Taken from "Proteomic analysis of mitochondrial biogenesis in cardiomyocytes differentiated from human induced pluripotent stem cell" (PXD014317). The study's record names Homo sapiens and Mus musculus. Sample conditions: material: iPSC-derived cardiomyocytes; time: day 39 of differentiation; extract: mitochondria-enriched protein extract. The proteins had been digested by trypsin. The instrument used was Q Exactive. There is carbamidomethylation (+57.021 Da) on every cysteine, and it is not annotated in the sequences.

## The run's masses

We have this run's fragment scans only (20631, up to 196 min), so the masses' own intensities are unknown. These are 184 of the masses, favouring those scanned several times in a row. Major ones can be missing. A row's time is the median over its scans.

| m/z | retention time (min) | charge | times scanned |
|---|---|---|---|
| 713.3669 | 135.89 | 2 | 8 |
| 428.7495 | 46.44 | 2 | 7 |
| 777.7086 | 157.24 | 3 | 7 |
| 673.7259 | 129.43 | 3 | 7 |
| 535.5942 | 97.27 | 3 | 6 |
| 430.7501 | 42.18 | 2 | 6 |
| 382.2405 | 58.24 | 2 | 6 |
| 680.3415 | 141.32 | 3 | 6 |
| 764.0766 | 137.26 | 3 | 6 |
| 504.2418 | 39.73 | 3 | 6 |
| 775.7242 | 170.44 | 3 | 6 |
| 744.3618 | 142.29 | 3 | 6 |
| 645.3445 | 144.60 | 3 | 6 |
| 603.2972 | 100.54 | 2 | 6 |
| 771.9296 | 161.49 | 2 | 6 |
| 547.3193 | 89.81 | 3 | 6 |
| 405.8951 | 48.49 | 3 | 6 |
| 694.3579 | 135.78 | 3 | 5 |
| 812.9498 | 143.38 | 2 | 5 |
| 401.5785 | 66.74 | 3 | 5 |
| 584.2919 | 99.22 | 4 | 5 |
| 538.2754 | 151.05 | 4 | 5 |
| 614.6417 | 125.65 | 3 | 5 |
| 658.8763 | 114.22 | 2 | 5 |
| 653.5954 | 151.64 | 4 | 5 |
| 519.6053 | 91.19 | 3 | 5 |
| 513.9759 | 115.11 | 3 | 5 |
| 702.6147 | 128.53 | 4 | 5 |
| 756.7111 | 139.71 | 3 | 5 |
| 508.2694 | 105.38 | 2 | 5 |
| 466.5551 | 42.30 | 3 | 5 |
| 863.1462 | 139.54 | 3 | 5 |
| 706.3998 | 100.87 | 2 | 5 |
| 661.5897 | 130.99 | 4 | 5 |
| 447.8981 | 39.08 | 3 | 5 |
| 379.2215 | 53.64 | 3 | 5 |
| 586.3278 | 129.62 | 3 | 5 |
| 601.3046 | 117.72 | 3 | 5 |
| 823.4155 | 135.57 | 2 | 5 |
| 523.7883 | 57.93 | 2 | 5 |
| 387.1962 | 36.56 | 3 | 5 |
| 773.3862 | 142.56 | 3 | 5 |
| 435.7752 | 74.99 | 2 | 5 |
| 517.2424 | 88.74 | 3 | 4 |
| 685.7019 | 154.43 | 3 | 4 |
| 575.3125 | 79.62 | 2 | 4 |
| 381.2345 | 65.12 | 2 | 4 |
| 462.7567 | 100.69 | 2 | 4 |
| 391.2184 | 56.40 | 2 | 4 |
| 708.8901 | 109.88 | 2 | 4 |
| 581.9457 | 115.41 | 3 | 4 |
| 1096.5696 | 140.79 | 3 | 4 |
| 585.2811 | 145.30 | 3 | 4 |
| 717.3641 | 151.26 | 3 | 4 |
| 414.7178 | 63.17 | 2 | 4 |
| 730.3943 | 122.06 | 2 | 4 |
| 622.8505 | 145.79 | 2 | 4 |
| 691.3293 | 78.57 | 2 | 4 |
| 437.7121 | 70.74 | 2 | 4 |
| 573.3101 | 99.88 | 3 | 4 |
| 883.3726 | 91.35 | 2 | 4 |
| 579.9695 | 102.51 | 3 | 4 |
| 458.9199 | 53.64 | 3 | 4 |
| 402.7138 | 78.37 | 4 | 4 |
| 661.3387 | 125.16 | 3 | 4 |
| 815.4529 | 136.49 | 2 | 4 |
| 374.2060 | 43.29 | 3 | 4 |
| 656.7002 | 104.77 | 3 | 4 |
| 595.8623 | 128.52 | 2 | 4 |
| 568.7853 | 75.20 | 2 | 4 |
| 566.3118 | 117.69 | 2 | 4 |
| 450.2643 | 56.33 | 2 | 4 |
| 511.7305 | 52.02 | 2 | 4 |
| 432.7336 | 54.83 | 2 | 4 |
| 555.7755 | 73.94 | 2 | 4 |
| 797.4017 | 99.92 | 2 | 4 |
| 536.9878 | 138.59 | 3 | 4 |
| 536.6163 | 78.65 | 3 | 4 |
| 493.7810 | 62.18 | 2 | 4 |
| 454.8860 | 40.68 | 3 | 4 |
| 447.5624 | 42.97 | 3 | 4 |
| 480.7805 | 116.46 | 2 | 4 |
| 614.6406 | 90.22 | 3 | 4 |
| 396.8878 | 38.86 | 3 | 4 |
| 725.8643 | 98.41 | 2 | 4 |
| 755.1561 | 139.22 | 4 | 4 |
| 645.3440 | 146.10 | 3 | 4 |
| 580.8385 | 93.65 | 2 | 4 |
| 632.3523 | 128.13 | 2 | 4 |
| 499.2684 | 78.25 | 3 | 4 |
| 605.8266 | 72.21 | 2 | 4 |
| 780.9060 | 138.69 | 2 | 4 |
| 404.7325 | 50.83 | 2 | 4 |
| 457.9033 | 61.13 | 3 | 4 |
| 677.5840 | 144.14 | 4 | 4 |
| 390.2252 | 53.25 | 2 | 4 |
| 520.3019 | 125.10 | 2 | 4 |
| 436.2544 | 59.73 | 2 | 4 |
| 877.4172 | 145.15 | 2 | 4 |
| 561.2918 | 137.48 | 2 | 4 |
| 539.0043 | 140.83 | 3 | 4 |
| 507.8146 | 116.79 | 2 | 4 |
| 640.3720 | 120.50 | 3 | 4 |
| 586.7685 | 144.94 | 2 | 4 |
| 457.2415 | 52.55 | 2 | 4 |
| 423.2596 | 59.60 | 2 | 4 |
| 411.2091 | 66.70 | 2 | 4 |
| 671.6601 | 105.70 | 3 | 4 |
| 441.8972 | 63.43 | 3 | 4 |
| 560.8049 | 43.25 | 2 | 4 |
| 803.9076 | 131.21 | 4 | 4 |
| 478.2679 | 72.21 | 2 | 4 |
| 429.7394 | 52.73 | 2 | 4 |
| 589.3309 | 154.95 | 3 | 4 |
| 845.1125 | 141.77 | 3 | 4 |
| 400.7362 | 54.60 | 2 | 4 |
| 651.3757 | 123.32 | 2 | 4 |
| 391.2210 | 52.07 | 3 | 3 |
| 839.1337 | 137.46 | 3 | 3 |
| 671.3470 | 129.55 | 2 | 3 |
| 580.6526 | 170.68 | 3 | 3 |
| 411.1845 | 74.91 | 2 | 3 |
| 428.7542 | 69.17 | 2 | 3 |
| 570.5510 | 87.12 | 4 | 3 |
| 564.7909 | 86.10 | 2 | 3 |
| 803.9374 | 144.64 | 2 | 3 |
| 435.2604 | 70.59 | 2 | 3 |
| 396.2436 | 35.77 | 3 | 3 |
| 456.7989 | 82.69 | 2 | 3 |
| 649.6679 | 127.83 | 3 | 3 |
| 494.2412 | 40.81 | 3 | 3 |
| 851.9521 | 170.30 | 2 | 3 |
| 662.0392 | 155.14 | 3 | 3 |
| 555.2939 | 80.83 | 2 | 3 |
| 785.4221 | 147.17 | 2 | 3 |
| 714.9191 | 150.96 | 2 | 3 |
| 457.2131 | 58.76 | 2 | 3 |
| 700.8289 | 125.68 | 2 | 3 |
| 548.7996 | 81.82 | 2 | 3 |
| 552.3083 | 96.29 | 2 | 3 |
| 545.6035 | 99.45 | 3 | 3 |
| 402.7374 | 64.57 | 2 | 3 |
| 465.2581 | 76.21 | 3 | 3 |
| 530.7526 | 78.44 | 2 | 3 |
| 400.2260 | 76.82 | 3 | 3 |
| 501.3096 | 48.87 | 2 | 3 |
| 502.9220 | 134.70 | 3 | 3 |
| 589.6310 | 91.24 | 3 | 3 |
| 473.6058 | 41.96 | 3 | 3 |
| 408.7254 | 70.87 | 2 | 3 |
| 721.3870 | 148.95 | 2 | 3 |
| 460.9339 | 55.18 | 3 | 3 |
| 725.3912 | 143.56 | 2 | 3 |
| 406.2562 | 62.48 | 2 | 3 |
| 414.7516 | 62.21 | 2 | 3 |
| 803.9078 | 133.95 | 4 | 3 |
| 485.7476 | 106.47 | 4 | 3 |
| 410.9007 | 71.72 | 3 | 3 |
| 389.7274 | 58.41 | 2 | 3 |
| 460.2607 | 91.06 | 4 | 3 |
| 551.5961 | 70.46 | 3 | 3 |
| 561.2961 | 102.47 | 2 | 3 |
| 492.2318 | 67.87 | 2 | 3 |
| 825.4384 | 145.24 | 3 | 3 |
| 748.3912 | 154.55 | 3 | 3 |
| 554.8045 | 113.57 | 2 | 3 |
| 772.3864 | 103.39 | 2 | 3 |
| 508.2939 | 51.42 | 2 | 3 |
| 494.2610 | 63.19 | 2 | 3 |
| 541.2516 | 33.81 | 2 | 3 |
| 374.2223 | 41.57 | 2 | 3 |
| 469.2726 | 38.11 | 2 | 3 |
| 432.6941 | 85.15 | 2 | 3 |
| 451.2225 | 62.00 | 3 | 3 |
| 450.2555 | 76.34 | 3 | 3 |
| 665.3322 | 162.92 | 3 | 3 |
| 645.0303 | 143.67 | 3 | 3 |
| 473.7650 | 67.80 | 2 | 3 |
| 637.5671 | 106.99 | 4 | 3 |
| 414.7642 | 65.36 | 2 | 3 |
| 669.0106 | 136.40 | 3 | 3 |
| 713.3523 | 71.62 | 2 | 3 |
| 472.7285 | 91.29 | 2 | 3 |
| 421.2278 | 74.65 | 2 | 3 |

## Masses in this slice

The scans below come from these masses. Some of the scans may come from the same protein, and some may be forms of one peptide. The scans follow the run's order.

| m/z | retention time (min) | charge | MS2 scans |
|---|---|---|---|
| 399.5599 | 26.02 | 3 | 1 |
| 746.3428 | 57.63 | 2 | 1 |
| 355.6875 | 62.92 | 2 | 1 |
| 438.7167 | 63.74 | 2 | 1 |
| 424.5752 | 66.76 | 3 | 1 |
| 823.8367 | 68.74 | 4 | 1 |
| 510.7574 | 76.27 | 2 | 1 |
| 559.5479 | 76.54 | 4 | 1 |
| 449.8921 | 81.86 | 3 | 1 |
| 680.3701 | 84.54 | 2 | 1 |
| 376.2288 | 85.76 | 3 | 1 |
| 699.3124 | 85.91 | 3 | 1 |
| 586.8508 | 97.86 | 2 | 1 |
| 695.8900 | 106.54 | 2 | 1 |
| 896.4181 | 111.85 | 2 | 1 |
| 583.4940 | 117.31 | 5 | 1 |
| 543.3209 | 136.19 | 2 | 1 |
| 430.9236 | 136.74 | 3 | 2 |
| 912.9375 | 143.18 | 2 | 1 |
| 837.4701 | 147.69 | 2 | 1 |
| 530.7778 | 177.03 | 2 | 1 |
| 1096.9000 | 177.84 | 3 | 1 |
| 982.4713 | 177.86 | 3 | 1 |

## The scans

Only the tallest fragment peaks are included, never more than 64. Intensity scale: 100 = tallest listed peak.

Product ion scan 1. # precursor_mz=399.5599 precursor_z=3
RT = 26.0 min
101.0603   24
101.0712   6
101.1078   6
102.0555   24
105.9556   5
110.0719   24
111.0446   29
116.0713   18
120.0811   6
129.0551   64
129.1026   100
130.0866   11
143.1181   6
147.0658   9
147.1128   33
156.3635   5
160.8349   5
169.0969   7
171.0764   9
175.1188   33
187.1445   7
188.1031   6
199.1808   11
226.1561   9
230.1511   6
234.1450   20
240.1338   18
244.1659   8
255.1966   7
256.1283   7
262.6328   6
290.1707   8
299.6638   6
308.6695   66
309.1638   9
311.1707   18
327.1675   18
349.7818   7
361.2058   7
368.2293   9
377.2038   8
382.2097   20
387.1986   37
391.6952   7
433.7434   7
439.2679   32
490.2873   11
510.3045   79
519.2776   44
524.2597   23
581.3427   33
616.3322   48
Peptide call: KPAAAAAPGTAE[Methyl]K
Match confidence: fairly high
From: Serpin H1 (SERPINH1, P50454)
Peak labels: 147.1128 (y1); 290.1707 (y2); 361.2058 (y3); 519.2776 (y5); 616.3322 (y6); 308.6695 (y6 2+); 226.1561 (b2); 368.2293 (b4); 439.2679 (b5); 510.3045 (b6); 581.3427 (b7); 129.1026 (y1-H2O); 130.0866 (y1-NH3); 299.6638 (y6-H2O 2+); 101.1078 (a1); 240.1338 (int. PAA); 256.1283 (int. PGT); 311.1707 (int. PAAA); 327.1675 (int. APGT); 382.2097 (int. PAAAA)

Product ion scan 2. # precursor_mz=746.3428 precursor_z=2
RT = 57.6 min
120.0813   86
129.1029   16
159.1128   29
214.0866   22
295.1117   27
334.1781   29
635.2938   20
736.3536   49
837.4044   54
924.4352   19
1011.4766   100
Peptide call: SVFM[Oxidation]SSTTSASGTGR
Match confidence: fairly high
From: E3 UFM1-protein ligase 1 (UFL1, O94874)
Peak labels: 736.3536 (y8); 837.4044 (y9); 924.4352 (y10); 1011.4766 (y11); 334.1781 (b3); 159.1128 (a2); 295.1117 (int. FM[Oxidation]); 120.0813 (immonium F)

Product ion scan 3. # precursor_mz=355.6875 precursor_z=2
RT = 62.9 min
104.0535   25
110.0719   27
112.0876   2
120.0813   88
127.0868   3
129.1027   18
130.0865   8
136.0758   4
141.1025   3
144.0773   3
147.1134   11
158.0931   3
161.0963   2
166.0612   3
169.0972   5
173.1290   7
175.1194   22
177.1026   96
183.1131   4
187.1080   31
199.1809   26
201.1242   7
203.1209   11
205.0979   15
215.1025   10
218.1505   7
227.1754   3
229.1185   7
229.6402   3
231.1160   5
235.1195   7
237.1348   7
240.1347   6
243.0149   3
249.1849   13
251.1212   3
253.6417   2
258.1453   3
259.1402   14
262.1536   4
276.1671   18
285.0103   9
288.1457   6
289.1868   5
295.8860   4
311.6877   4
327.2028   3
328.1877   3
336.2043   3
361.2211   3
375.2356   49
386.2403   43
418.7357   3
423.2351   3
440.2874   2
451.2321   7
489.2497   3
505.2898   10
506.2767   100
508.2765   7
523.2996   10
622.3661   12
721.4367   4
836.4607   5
Peptide call: KSSSSSK
Match confidence: low
From: Ubiquitin carboxyl-terminal hydrolase 54 (USP54, Q70EL1) (or a close relative), if the peptide is right
Peak labels: 147.1134 (y1); 129.1027 (y1-H2O); 130.0865 (y1-NH3)

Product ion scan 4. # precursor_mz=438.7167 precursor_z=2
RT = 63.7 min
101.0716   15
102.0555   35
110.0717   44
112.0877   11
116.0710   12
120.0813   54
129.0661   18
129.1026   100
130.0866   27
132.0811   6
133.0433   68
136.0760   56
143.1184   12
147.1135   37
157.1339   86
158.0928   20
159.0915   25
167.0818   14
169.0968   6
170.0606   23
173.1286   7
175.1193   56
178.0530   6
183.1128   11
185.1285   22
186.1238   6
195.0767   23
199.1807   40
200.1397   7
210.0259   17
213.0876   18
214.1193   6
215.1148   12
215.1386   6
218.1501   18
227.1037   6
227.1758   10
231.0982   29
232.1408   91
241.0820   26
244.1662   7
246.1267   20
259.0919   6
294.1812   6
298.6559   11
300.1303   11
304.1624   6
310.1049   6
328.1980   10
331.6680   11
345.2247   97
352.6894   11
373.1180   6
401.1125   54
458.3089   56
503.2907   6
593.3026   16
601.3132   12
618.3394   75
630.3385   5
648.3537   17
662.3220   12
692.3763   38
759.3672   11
Peptide call: EECLLGR
Match confidence: high
From: Tetraspanin-18 (TSPAN18, Q96SJ8)
Peak labels: 175.1193 (y1); 232.1408 (y2); 345.2247 (y3); 458.3089 (y4); 618.3394 (y5); 259.0919 (b2); 158.0928 (y1-NH3); 215.1148 (y2-NH3); 328.1980 (y3-NH3); 601.3132 (y5-NH3); 241.0820 (b2-H2O); 401.1125 (b3-H2O); 102.0555 (a1); 231.0982 (a2); 112.0877 (immonium R-NH3); 133.0433 (immonium C(cam))

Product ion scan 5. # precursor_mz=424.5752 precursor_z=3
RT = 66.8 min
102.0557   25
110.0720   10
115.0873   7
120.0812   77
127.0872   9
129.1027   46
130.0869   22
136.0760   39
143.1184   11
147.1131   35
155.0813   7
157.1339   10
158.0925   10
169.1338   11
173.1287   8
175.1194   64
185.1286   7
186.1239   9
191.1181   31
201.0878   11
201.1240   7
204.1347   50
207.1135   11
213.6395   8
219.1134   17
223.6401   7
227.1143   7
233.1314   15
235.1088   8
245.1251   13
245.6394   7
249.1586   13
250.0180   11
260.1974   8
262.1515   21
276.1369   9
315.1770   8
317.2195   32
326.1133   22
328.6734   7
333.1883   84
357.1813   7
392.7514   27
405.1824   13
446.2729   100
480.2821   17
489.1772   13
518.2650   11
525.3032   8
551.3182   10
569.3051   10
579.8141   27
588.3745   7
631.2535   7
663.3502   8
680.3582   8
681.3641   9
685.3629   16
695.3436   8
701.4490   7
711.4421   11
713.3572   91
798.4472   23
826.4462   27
Peptide call: LSRPDSGILASR
Match confidence: high
From: Popeye domain-containing protein 2 (POPDC2, Q9HBU9)
Peak labels: 175.1194 (y1); 262.1515 (y2); 333.1883 (y3); 446.2729 (y4); 223.6401 (y4 2+); 579.8141 (y11 2+); 201.1240 (b2); 569.3051 (b5); 328.6734 (b6 2+); 713.3572 (b7); 357.1813 (b7 2+); 826.4462 (b8); 158.0925 (y1-NH3); 245.1251 (y2-NH3); 315.1770 (y3-H2O); 695.3436 (b7-H2O); 173.1287 (a2); 685.3629 (a7); 798.4472 (a8)
Likely interfering peptide: M[Oxidation]KEIAEAYLGK, 3+, precursor 423.56. Ions: 147.1131 (y1); 204.1347 (y2); 276.1369 (b2); 317.2195 (y3); 405.1824 (b3); 480.2821 (y4); 518.2650 (b4); 551.3182 (y5); 680.3582 (y6)

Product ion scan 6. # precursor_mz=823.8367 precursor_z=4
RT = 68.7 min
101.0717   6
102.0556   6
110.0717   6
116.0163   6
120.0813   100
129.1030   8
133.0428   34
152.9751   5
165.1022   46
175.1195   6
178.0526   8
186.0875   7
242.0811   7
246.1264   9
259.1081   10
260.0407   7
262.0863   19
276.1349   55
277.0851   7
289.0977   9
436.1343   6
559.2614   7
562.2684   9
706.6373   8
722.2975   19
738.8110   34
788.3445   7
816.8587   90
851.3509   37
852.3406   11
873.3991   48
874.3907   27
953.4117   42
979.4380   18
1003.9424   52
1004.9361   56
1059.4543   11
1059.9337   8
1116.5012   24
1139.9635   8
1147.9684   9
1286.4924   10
Peptide call: FQGQTCEM[Oxidation]CQTCLGVCAEHKECVQCR
Match confidence: high
From: Integrin beta-1 (ITGB1, P05556)
Peak labels: 175.1195 (y1); 979.4380 (y7); 1116.5012 (y8); 738.8110 (y11 2+); 788.3445 (y12 2+); 816.8587 (y13 2+); 873.3991 (y14 2+); 953.4117 (y15 2+); 1003.9424 (y16 2+); 1147.9684 (y18 2+); 276.1349 (b2); 562.2684 (b5); 722.2975 (b6); 851.3509 (b7); 1059.4543 (y17-NH3 2+); 259.1081 (b2-NH3); 186.0875 (int. QG); 262.0863 (int. TC); 277.0851 (int. EM[Oxidation]); 289.0977 (int. CQ); 436.1343 (int. M[Oxidation]CQ); 101.0717 (immonium Q); 102.0556 (immonium E); 110.0717 (immonium H); 120.0813 (immonium F); 133.0428 (immonium C(cam))

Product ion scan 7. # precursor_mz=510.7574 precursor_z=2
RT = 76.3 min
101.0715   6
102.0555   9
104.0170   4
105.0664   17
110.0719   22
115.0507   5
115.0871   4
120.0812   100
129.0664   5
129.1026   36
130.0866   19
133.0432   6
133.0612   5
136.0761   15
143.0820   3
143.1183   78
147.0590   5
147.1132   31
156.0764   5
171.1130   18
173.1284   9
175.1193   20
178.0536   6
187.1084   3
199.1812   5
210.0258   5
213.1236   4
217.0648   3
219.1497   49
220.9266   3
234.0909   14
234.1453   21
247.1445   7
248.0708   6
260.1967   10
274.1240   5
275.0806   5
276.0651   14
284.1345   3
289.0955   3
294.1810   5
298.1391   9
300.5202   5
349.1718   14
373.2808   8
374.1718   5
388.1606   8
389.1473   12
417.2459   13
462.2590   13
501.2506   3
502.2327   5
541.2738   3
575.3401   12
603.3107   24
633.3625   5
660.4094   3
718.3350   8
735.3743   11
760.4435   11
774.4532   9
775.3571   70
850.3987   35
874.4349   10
Peptide call: AVDCLLDSK
Match confidence: high
From: Translocation protein SEC62 (SEC62, Q99442)
Peak labels: 147.1132 (y1); 234.1453 (y2); 349.1718 (y3); 462.2590 (y4); 575.3401 (y5); 735.3743 (y6); 850.3987 (y7); 171.1130 (b2); 129.1026 (y1-H2O); 130.0866 (y1-NH3); 143.1183 (a2); 389.1473 (int. DCL); 502.2327 (int. DCLL); 133.0432 (immonium C(cam))

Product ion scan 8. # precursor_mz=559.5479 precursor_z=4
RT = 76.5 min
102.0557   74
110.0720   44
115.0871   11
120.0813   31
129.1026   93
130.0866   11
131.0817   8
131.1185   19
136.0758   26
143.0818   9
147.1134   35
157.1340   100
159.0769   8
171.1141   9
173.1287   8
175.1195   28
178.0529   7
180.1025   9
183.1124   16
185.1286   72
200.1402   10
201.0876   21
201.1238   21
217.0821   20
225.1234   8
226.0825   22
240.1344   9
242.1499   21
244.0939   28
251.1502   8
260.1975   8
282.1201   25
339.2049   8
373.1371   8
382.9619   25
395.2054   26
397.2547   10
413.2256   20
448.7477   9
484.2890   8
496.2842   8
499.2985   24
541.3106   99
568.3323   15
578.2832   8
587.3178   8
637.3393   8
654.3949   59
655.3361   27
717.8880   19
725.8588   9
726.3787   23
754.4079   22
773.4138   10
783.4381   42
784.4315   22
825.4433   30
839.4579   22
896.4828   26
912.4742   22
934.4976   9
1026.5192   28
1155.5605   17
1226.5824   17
Peptide call: LASEAKPAAVAAENEEIGSHIK
Match confidence: high
From: Talin-1 (TLN1, Q9Y490)
Peak labels: 147.1134 (y1); 260.1975 (y2); 397.2547 (y3); 484.2890 (y4); 541.3106 (y5); 654.3949 (y6); 783.4381 (y7); 912.4742 (y8); 1026.5192 (y9); 1155.5605 (y10); 578.2832 (y10 2+); 1226.5824 (y11); 655.3361 (y19 3+); 185.1286 (b2); 839.4579 (b9); 129.1026 (y1-H2O); 130.0866 (y1-NH3); 725.8588 (y14-NH3 2+); 496.2842 (b11-H2O 2+); 157.1340 (a2); 115.0871 (int. AA-CO); 131.0817 (int. AS-CO); 143.0818 (int. AA); 159.0769 (int. AS); 171.1141 (int. AV); 200.1402 (int. AK); 201.0876 (int. EA); 217.0821 (int. SE); 226.0825 (int. EN-H2O); 240.1344 (int. PAA); 242.1499 (int. AAV); 244.0939 (int. EN); 251.1502 (int. HI); 282.1201 (int. GSH); 339.2049 (int. PAAV); 373.1371 (int. ENE); 395.2054 (int. IGSH); 102.0557 (immonium E); 110.0720 (immonium H)

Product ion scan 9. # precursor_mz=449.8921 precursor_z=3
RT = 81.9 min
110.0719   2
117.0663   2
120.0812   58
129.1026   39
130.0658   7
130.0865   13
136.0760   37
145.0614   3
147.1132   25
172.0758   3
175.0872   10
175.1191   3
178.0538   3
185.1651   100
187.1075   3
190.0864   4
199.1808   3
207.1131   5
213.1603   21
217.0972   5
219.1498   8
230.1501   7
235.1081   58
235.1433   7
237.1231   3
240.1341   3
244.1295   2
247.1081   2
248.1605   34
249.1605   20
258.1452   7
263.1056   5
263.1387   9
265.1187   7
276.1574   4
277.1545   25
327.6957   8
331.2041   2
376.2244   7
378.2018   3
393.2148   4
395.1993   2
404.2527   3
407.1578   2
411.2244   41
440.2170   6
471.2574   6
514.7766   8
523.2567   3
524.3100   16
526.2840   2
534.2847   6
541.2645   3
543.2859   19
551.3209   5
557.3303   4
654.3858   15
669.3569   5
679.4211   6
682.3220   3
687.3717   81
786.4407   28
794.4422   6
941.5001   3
Peptide call: DFGSFDKFKEK
Match confidence: high
From: Superoxide dismutase [Mn], mitochondrial (SOD2, P04179)
Peak labels: 147.1132 (y1); 276.1574 (y2); 404.2527 (y3); 551.3209 (y4); 679.4211 (y5); 794.4422 (y6); 941.5001 (y7); 471.2574 (y7 2+); 514.7766 (y8 2+); 543.2859 (y9 2+); 263.1056 (b2); 407.1578 (b4); 129.1026 (y1-H2O); 130.0865 (y1-NH3); 258.1452 (y2-H2O); 130.0658 (y2-NH3 2+); 331.2041 (y5-H2O 2+); 235.1081 (a2); 120.0812 (immonium F)
Likely interfering peptide: IVYLYTK, 2+, precursor 450.27. Ions: 213.1603 (b2); 248.1605 (y2); 376.2244 (b3); 411.2244 (y3); 524.3100 (y4); 687.3717 (y5); 786.4407 (y6)

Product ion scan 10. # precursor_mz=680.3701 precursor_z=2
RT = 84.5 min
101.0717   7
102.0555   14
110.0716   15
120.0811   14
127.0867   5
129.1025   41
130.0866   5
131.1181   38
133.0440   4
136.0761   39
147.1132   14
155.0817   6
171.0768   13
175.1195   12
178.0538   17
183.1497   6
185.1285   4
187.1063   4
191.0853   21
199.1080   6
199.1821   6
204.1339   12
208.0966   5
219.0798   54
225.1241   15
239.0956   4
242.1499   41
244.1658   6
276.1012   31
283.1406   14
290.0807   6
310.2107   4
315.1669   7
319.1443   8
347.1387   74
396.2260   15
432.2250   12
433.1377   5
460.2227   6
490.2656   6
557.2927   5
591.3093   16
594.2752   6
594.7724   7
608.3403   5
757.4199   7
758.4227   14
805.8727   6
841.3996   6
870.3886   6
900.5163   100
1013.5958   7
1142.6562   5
Peptide call: M[Oxidation]AGAIPLVTAGSQK
Match confidence: high
From: Quinone oxidoreductase PIG3 (TP53I3, Q53FA7)
Peak labels: 147.1132 (y1); 490.2656 (y5); 591.3093 (y6); 900.5163 (y9); 1013.5958 (y10); 219.0798 (b2); 276.1012 (b3); 347.1387 (b4); 460.2227 (b5); 129.1025 (y1-H2O); 130.0866 (y1-NH3); 155.0817 (b2-CH4SO); 283.1406 (b4-CH4SO); 396.2260 (b5-CH4SO); 191.0853 (a2); 319.1443 (a4); 432.2250 (a5); 185.1285 (int. AI); 242.1499 (int. GAI); 310.2107 (int. PLV); 101.0717 (immonium Q)

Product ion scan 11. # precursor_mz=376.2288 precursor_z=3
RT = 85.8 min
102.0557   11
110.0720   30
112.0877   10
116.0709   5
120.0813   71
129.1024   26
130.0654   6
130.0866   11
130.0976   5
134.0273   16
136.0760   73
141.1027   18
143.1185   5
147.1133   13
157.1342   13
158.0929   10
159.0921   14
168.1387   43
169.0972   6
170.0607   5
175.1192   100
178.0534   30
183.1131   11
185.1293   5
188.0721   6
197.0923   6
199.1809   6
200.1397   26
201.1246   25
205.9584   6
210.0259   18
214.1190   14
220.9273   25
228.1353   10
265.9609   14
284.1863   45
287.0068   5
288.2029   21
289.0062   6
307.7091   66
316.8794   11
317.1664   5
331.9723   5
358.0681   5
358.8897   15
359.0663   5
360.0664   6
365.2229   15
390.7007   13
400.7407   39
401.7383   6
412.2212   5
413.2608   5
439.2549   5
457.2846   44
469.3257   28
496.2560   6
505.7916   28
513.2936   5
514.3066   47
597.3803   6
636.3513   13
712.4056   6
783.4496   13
Peptide call: VNIADLAVRR
Match confidence: high
From: Contactin-associated protein 1 (CNTNAP1, P78357)
Peak labels: 175.1192 (y1); 307.7091 (y5 2+); 365.2229 (y6 2+); 400.7407 (y7 2+); 457.2846 (y8 2+); 514.3066 (y9 2+); 214.1190 (b2); 158.0929 (y1-NH3); 413.2608 (y3-NH3); 597.3803 (y5-NH3); 712.4056 (y6-NH3); 783.4496 (y7-NH3); 505.7916 (y9-NH3 2+); 197.0923 (b2-NH3); 112.0877 (immonium R-NH3)

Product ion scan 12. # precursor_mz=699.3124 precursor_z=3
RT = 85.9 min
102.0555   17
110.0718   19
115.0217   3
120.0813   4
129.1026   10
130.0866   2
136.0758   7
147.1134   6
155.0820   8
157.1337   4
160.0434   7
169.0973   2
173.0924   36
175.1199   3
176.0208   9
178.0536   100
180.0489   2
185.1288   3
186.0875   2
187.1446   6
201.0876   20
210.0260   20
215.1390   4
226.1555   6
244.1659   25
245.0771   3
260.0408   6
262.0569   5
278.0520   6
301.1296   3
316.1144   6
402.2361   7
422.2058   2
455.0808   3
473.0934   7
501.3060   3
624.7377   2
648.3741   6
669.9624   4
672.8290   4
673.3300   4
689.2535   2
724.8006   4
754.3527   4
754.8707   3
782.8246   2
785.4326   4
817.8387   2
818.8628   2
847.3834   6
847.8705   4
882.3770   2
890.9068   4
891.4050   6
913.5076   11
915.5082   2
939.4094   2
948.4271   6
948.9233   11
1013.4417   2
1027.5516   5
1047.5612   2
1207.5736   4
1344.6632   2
Peptide call: AEDSGEYHCVYHFVSAPK
Match confidence: high
From: Neuroplastin (NPTN, Q9Y639)
Peak labels: 147.1134 (y1); 244.1659 (y2); 402.2361 (y4); 501.3060 (y5); 648.3741 (y6); 785.4326 (y7); 1047.5612 (y9); 1344.6632 (y11); 672.8290 (y11 2+); 754.3527 (y12 2+); 847.3834 (y14 2+); 890.9068 (y15 2+); 948.4271 (y16 2+); 201.0876 (b2); 316.1144 (b3); 129.1026 (y1-H2O); 130.0866 (y1-NH3); 226.1555 (y2-H2O); 939.4094 (y16-H2O 2+); 882.3770 (b15-H2O 2+); 173.0924 (a2); 102.0555 (immonium E); 110.0718 (immonium H); 120.0813 (immonium F); 136.0758 (immonium Y); 673.3300 (y11 2+ 13C); 891.4050 (y15 2+ 13C); 948.9233 (y16 2+ 13C)

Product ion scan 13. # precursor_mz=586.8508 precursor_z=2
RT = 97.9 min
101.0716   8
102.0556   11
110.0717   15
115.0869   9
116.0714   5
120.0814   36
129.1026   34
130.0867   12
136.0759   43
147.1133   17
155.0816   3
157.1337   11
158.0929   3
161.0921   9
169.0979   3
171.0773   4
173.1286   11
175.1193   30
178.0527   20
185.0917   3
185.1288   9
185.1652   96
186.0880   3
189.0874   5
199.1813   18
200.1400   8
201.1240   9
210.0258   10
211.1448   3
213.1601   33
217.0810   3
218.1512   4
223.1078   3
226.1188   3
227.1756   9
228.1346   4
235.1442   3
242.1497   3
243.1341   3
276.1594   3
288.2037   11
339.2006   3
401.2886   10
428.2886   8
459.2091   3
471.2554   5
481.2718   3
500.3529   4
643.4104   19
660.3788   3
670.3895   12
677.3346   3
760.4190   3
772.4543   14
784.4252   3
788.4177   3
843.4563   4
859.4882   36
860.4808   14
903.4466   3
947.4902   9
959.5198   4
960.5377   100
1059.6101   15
Peptide call: IVTSEE[Methyl]VIIR
Match confidence: fairly high
From: Neuroplastin (NPTN, Q9Y639)
Peak labels: 175.1193 (y1); 288.2037 (y2); 401.2886 (y3); 500.3529 (y4); 643.4104 (y5); 772.4543 (y6); 859.4882 (y7); 960.5377 (y8); 1059.6101 (y9); 213.1601 (b2); 158.0929 (y1-NH3); 185.1652 (a2); 161.0921 (int. TS-CO); 171.0773 (int. TS-H2O); 173.1286 (int. VT-CO); 189.0874 (int. TS); 199.1813 (int. II-CO); 201.1240 (int. VT); 217.0810 (int. SE); 227.1756 (int. II); 243.1341 (int. E[Methyl]V); 459.2091 (int. SEE[Methyl]V); 102.0556 (immonium E)

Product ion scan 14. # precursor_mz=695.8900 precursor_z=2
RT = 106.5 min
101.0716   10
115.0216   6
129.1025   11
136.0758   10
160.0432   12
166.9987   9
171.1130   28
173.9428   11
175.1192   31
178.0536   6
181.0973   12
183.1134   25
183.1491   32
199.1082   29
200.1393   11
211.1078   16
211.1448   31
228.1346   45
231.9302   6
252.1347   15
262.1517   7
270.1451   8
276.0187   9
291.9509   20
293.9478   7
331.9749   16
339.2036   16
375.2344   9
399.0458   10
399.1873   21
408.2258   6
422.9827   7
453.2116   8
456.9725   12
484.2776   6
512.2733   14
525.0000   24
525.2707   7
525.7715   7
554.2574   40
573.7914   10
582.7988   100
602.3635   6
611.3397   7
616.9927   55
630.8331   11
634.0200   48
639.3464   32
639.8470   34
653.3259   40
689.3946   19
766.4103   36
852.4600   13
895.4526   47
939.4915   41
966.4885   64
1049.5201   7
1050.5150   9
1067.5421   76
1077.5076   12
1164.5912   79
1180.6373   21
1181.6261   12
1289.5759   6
Peptide call: IPLQSYSQVISR
Match confidence: high
From: Popeye domain-containing protein 2 (POPDC2, Q9HBU9)
Peak labels: 175.1192 (y1); 262.1517 (y2); 375.2344 (y3); 602.3635 (y5); 689.3946 (y6); 852.4600 (y7); 939.4915 (y8); 1067.5421 (y9); 1180.6373 (y10); 639.3464 (y11 2+); 211.1448 (b2); 1050.5150 (y9-NH3); 525.2707 (y9-H2O 2+); 630.8331 (y11-NH3 2+); 183.1491 (a2); 339.2036 (int. PLQ); 101.0716 (immonium Q); 136.0758 (immonium Y); 525.7715 (y9-H2O 2+ 13C); 639.8470 (y11 2+ 13C)

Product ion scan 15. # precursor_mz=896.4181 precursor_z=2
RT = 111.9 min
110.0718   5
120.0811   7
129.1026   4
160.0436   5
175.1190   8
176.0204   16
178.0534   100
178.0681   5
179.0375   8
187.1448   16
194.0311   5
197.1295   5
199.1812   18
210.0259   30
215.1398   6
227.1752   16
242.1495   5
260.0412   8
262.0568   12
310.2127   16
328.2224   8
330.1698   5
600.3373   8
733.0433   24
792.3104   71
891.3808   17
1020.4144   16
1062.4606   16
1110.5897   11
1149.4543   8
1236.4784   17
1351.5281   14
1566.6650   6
Peptide call: LLTLDSEEVPEACCR
Match confidence: high
From: Tetraspanin-18 (TSPAN18, Q96SJ8)
Peak labels: 175.1190 (y1); 792.3104 (y6); 891.3808 (y7); 1020.4144 (y8); 1149.4543 (y9); 1236.4784 (y10); 1351.5281 (y11); 227.1752 (b2); 328.2224 (b3); 310.2127 (b3-H2O); 199.1812 (a2); 187.1448 (int. LT-CO); 197.1295 (int. VP); 215.1398 (int. LT)

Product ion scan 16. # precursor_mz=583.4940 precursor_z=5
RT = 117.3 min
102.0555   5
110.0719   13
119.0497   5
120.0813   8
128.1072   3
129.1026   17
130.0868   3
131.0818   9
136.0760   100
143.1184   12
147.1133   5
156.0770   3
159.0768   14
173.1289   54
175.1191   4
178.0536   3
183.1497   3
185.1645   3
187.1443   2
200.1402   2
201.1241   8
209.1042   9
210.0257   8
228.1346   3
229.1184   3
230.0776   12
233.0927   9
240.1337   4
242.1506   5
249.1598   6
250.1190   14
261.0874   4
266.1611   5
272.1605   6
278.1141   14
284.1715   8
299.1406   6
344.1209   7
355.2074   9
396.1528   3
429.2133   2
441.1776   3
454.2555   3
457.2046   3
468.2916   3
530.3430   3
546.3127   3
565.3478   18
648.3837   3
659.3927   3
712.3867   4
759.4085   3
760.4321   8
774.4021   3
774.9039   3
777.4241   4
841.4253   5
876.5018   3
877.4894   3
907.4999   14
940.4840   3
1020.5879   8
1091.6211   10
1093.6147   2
Peptide call: TGLYNYYDDEKEKLQIVEM[Oxidation]PLAHK
Match confidence: fairly high
From: Serpin H1 (SERPINH1, P50454)
Peak labels: 147.1133 (y1); 284.1715 (y2); 355.2074 (y3); 468.2916 (y4); 565.3478 (y5); 712.3867 (y6); 841.4253 (y7); 940.4840 (y8); 159.0768 (b2); 272.1605 (b3); 129.1026 (y1-H2O); 130.0868 (y1-NH3); 266.1611 (y2-H2O); 648.3837 (y6-CH4SO); 777.4241 (y7-CH4SO); 131.0818 (a2); 441.1776 (int. YNY); 102.0555 (immonium E); 110.0719 (immonium H); 136.0760 (immonium Y)

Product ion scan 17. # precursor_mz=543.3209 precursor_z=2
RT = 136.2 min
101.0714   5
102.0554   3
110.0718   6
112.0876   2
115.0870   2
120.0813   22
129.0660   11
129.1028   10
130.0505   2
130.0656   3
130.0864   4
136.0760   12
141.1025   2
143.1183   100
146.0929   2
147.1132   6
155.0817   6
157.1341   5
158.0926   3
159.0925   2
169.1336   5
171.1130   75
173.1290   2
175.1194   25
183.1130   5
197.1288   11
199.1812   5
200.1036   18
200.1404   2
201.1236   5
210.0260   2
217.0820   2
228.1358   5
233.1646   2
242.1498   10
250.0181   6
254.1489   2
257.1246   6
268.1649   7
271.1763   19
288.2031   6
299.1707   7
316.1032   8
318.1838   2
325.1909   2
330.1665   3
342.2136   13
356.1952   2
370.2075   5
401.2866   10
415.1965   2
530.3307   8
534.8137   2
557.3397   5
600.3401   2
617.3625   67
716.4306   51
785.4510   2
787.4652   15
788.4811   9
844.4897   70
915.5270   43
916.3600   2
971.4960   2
Peptide call: GLAGAVSELLR
Match confidence: high
From: Talin-1 (TLN1, Q9Y490)
Peak labels: 175.1194 (y1); 288.2031 (y2); 401.2866 (y3); 530.3307 (y4); 617.3625 (y5); 716.4306 (y6); 787.4652 (y7); 844.4897 (y8); 915.5270 (y9); 171.1130 (b2); 242.1498 (b3); 299.1707 (b4); 370.2075 (b5); 158.0926 (y1-NH3); 271.1763 (y2-NH3); 600.3401 (y5-NH3); 143.1183 (a2); 342.2136 (a5); 101.0714 (int. AG-CO); 129.0660 (int. AG); 200.1036 (int. AGA); 217.0820 (int. SE); 228.1358 (int. GAV); 330.1665 (int. SEL); 102.0554 (immonium E); 112.0876 (immonium R-NH3)

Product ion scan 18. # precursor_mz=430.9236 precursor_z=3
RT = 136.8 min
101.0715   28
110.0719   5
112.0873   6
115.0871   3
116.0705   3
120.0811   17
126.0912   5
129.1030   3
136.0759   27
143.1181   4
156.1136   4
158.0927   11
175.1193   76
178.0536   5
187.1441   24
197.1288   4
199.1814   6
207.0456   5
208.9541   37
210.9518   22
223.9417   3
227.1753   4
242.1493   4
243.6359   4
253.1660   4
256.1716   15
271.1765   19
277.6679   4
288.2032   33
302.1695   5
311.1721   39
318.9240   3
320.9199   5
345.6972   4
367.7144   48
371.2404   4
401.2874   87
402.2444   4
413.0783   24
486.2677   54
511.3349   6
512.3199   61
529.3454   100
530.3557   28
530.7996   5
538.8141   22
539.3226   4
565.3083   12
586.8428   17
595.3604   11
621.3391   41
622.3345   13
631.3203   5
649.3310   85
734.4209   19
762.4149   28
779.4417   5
Peptide call: TLRDYLQLLR
Match confidence: high
From: SLC35A4 upstream open reading frame protein (SLC35A4, L0R6Q1)
Peak labels: 175.1193 (y1); 288.2032 (y2); 401.2874 (y3); 529.3454 (y4); 538.8141 (y8 2+); 595.3604 (y9 2+); 371.2404 (b3); 486.2677 (b4); 243.6359 (b4 2+); 649.3310 (b5); 762.4149 (b6); 158.0927 (y1-NH3); 271.1765 (y2-NH3); 511.3349 (y4-H2O); 512.3199 (y4-NH3); 586.8428 (y9-NH3 2+); 197.1288 (b2-H2O); 631.3203 (b5-H2O); 187.1441 (a2); 621.3391 (a5); 734.4209 (a6); 199.1814 (int. LL-CO); 227.1753 (int. LL); 242.1493 (int. LQ); 101.0715 (immonium Q); 112.0873 (immonium R-NH3); 136.0759 (immonium Y)

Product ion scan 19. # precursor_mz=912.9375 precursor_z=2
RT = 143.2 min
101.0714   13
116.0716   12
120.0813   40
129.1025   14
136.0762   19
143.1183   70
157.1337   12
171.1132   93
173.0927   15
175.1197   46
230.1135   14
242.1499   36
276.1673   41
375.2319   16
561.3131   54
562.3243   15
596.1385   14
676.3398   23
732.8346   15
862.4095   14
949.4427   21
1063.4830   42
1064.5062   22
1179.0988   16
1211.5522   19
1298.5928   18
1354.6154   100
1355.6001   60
Peptide call: AVATQGSFNSWDWVTR
Match confidence: high
From: Contactin-associated protein 1 (CNTNAP1, P78357)
Peak labels: 175.1197 (y1); 276.1673 (y2); 375.2319 (y3); 561.3131 (y4); 676.3398 (y5); 862.4095 (y6); 949.4427 (y7); 1063.4830 (y8); 1354.6154 (y11); 171.1132 (b2); 242.1499 (b3); 732.8346 (y12-H2O 2+); 143.1183 (a2); 173.0927 (int. AT); 230.1135 (int. TQ); 101.0714 (immonium Q); 120.0813 (immonium F)

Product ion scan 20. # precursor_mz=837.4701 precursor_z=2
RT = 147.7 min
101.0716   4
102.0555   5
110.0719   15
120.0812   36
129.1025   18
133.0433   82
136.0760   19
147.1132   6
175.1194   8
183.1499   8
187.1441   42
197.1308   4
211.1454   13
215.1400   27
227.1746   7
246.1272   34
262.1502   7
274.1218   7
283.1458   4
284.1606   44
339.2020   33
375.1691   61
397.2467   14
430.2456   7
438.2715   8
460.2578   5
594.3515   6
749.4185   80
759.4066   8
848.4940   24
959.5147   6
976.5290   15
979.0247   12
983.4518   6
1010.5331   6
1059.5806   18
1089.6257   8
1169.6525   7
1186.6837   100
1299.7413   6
Peptide call: TLCLPLQVPLQTYK
Match confidence: high
From: Popeye domain-containing protein 2 (POPDC2, Q9HBU9)
Peak labels: 147.1132 (y1); 749.4185 (y6); 848.4940 (y7); 976.5290 (y8); 1089.6257 (y9); 1186.6837 (y10); 1299.7413 (y11); 215.1400 (b2); 375.1691 (b3); 129.1025 (y1-H2O); 959.5147 (y8-NH3); 1169.6525 (y10-NH3); 197.1308 (b2-H2O); 187.1441 (a2); 183.1499 (int. LP-CO); 211.1454 (int. LP); 246.1272 (int. LC-CO); 274.1218 (int. LC); 339.2020 (int. PLQ); 438.2715 (int. PLQV); 101.0716 (immonium Q); 133.0433 (immonium C(cam)); 136.0760 (immonium Y)

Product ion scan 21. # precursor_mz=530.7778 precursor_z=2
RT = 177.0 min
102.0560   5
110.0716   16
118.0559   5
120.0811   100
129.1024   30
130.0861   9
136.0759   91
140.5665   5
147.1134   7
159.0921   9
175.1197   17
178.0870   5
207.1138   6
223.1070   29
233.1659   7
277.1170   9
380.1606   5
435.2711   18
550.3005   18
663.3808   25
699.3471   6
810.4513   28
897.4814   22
Peptide call: YSFLDLFR
Match confidence: high
From: Solute carrier family 2, facilitated glucose transporter member 10 (SLC2A10, O95528)
Peak labels: 175.1197 (y1); 435.2711 (y3); 550.3005 (y4); 663.3808 (y5); 810.4513 (y6); 897.4814 (y7); 380.1606 (b3-H2O); 223.1070 (a2); 120.0811 (immonium F); 136.0759 (immonium Y)

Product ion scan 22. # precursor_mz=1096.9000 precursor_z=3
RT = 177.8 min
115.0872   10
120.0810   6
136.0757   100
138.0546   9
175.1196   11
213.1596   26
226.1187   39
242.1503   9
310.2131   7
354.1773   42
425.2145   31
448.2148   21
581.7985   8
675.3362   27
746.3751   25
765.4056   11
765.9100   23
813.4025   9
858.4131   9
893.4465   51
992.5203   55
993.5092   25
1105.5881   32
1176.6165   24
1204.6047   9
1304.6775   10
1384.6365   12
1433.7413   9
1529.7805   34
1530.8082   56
Peptide call: LVYPPGFM[Oxidation]GLAASLYYPQQAIVFAQVSGER
Match confidence: fairly high
From: MICOS complex subunit MIC26 (APOO, Q9BUR5)
Peak labels: 175.1196 (y1); 448.2148 (y4); 675.3362 (y6); 746.3751 (y7); 893.4465 (y8); 992.5203 (y9); 1105.5881 (y10); 1176.6165 (y11); 1304.6775 (y12); 1529.7805 (y14); 765.4056 (y14 2+); 213.1596 (b2); 1433.7413 (b14); 226.1187 (int. PQ); 242.1503 (int. GLA); 354.1773 (int. PQQ); 425.2145 (int. PQQA); 120.0810 (immonium F); 136.0757 (immonium Y)

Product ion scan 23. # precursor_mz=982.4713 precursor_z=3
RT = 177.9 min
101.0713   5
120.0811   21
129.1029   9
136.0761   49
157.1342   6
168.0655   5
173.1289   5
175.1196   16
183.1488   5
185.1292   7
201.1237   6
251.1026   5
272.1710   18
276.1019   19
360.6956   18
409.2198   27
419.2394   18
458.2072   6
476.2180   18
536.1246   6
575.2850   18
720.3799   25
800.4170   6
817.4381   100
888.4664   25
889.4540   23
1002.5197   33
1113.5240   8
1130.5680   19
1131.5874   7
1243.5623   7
Peptide call: M[Oxidation]QSLVQWGLDSYDYLQNAPPGFFPR
Match confidence: fairly high
From: MICOS complex subunit MIC26 (APOO, Q9BUR5)
Peak labels: 175.1196 (y1); 272.1710 (y2); 419.2394 (y3); 720.3799 (y6); 360.6956 (y6 2+); 817.4381 (y7); 409.2198 (y7 2+); 888.4664 (y8); 1002.5197 (y9); 1130.5680 (y10); 276.1019 (b2); 476.2180 (b4); 575.2850 (b5); 800.4170 (y7-NH3); 1113.5240 (y19-NH3 2+); 458.2072 (b4-H2O); 1243.5623 (b11-H2O); 173.1289 (int. SL-CO); 201.1237 (int. SL); 251.1026 (int. SY); 101.0713 (immonium Q); 120.0811 (immonium F); 136.0761 (immonium Y)

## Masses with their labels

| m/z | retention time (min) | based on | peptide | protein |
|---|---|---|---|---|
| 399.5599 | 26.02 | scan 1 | KPAAAAAPGTAE[Methyl]K | SERPINH1 |
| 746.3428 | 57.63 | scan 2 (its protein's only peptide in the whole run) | SVFM[Oxidation]SSTTSASGTGR | UFL1 (rests on one peptide) |
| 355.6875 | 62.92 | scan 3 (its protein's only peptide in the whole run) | KSSSSSK (uncertain) | USP54 (or a close relative), if the peptide is right (rests on one peptide) |
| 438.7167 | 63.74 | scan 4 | EECLLGR | TSPAN18 |
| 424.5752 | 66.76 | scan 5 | LSRPDSGILASR | POPDC2 |
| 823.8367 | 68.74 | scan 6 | FQGQTCEM[Oxidation]CQTCLGVCAEHKECVQCR | ITGB1 |
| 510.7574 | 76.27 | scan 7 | AVDCLLDSK | SEC62 |
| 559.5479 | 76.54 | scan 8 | LASEAKPAAVAAENEEIGSHIK | TLN1 |
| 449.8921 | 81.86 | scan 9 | DFGSFDKFKEK | SOD2 |
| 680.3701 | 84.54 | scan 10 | M[Oxidation]AGAIPLVTAGSQK | TP53I3 |
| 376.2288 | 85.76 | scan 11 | VNIADLAVRR | CNTNAP1 |
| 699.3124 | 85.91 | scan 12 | AEDSGEYHCVYHFVSAPK | NPTN |
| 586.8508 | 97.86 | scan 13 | IVTSEE[Methyl]VIIR | NPTN |
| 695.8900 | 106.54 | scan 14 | IPLQSYSQVISR | POPDC2 |
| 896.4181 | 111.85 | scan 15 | LLTLDSEEVPEACCR | TSPAN18 |
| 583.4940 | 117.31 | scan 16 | TGLYNYYDDEKEKLQIVEM[Oxidation]PLAHK | SERPINH1 |
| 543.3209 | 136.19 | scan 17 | GLAGAVSELLR | TLN1 |
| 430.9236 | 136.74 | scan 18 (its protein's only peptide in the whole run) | TLRDYLQLLR | SLC35A4 (rests on one peptide) |
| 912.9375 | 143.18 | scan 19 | AVATQGSFNSWDWVTR | CNTNAP1 |
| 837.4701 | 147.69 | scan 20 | TLCLPLQVPLQTYK | POPDC2 |
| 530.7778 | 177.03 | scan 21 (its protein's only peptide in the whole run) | YSFLDLFR | SLC2A10 (rests on one peptide) |
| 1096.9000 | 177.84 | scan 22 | LVYPPGFM[Oxidation]GLAASLYYPQQAIVFAQVSGER | APOO |
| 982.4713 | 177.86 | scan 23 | M[Oxidation]QSLVQWGLDSYDYLQNAPPGFFPR | APOO |

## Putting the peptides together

- Scans 1 and 16: 2 peptides of Serpin H1 (SERPINH1, P50454). These scans cover residues 23-35 and 240-263 of its 418 residues.
- Scans 4 and 15: 2 peptides of Tetraspanin-18 (TSPAN18, Q96SJ8). These scans cover residues 164-178 and 192-198 of its 248 residues.
- Scans 5, 14 and 20: 3 peptides of Popeye domain-containing protein 2 (POPDC2, Q9HBU9). These scans cover residues 114-127 and 328-351 of its 364 residues.
- Scans 8 and 17: 2 peptides of Talin-1 (TLN1, Q9Y490). These scans cover residues 614-624 and 1896-1917 of its 2541 residues.
- Scans 11 and 19: 2 peptides of Contactin-associated protein 1 (CNTNAP1, P78357). These scans cover residues 84-99 and 332-341 of its 1384 residues.
- Scans 12 and 13: 2 peptides of Neuroplastin (NPTN, Q9Y639). These scans cover residues 150-159 and 210-227 of its 398 residues.
- Scans 22 and 23: 2 peptides of MICOS complex subunit MIC26 (APOO, Q9BUR5). These scans cover residues 89-113 and 136-165 of its 198 residues.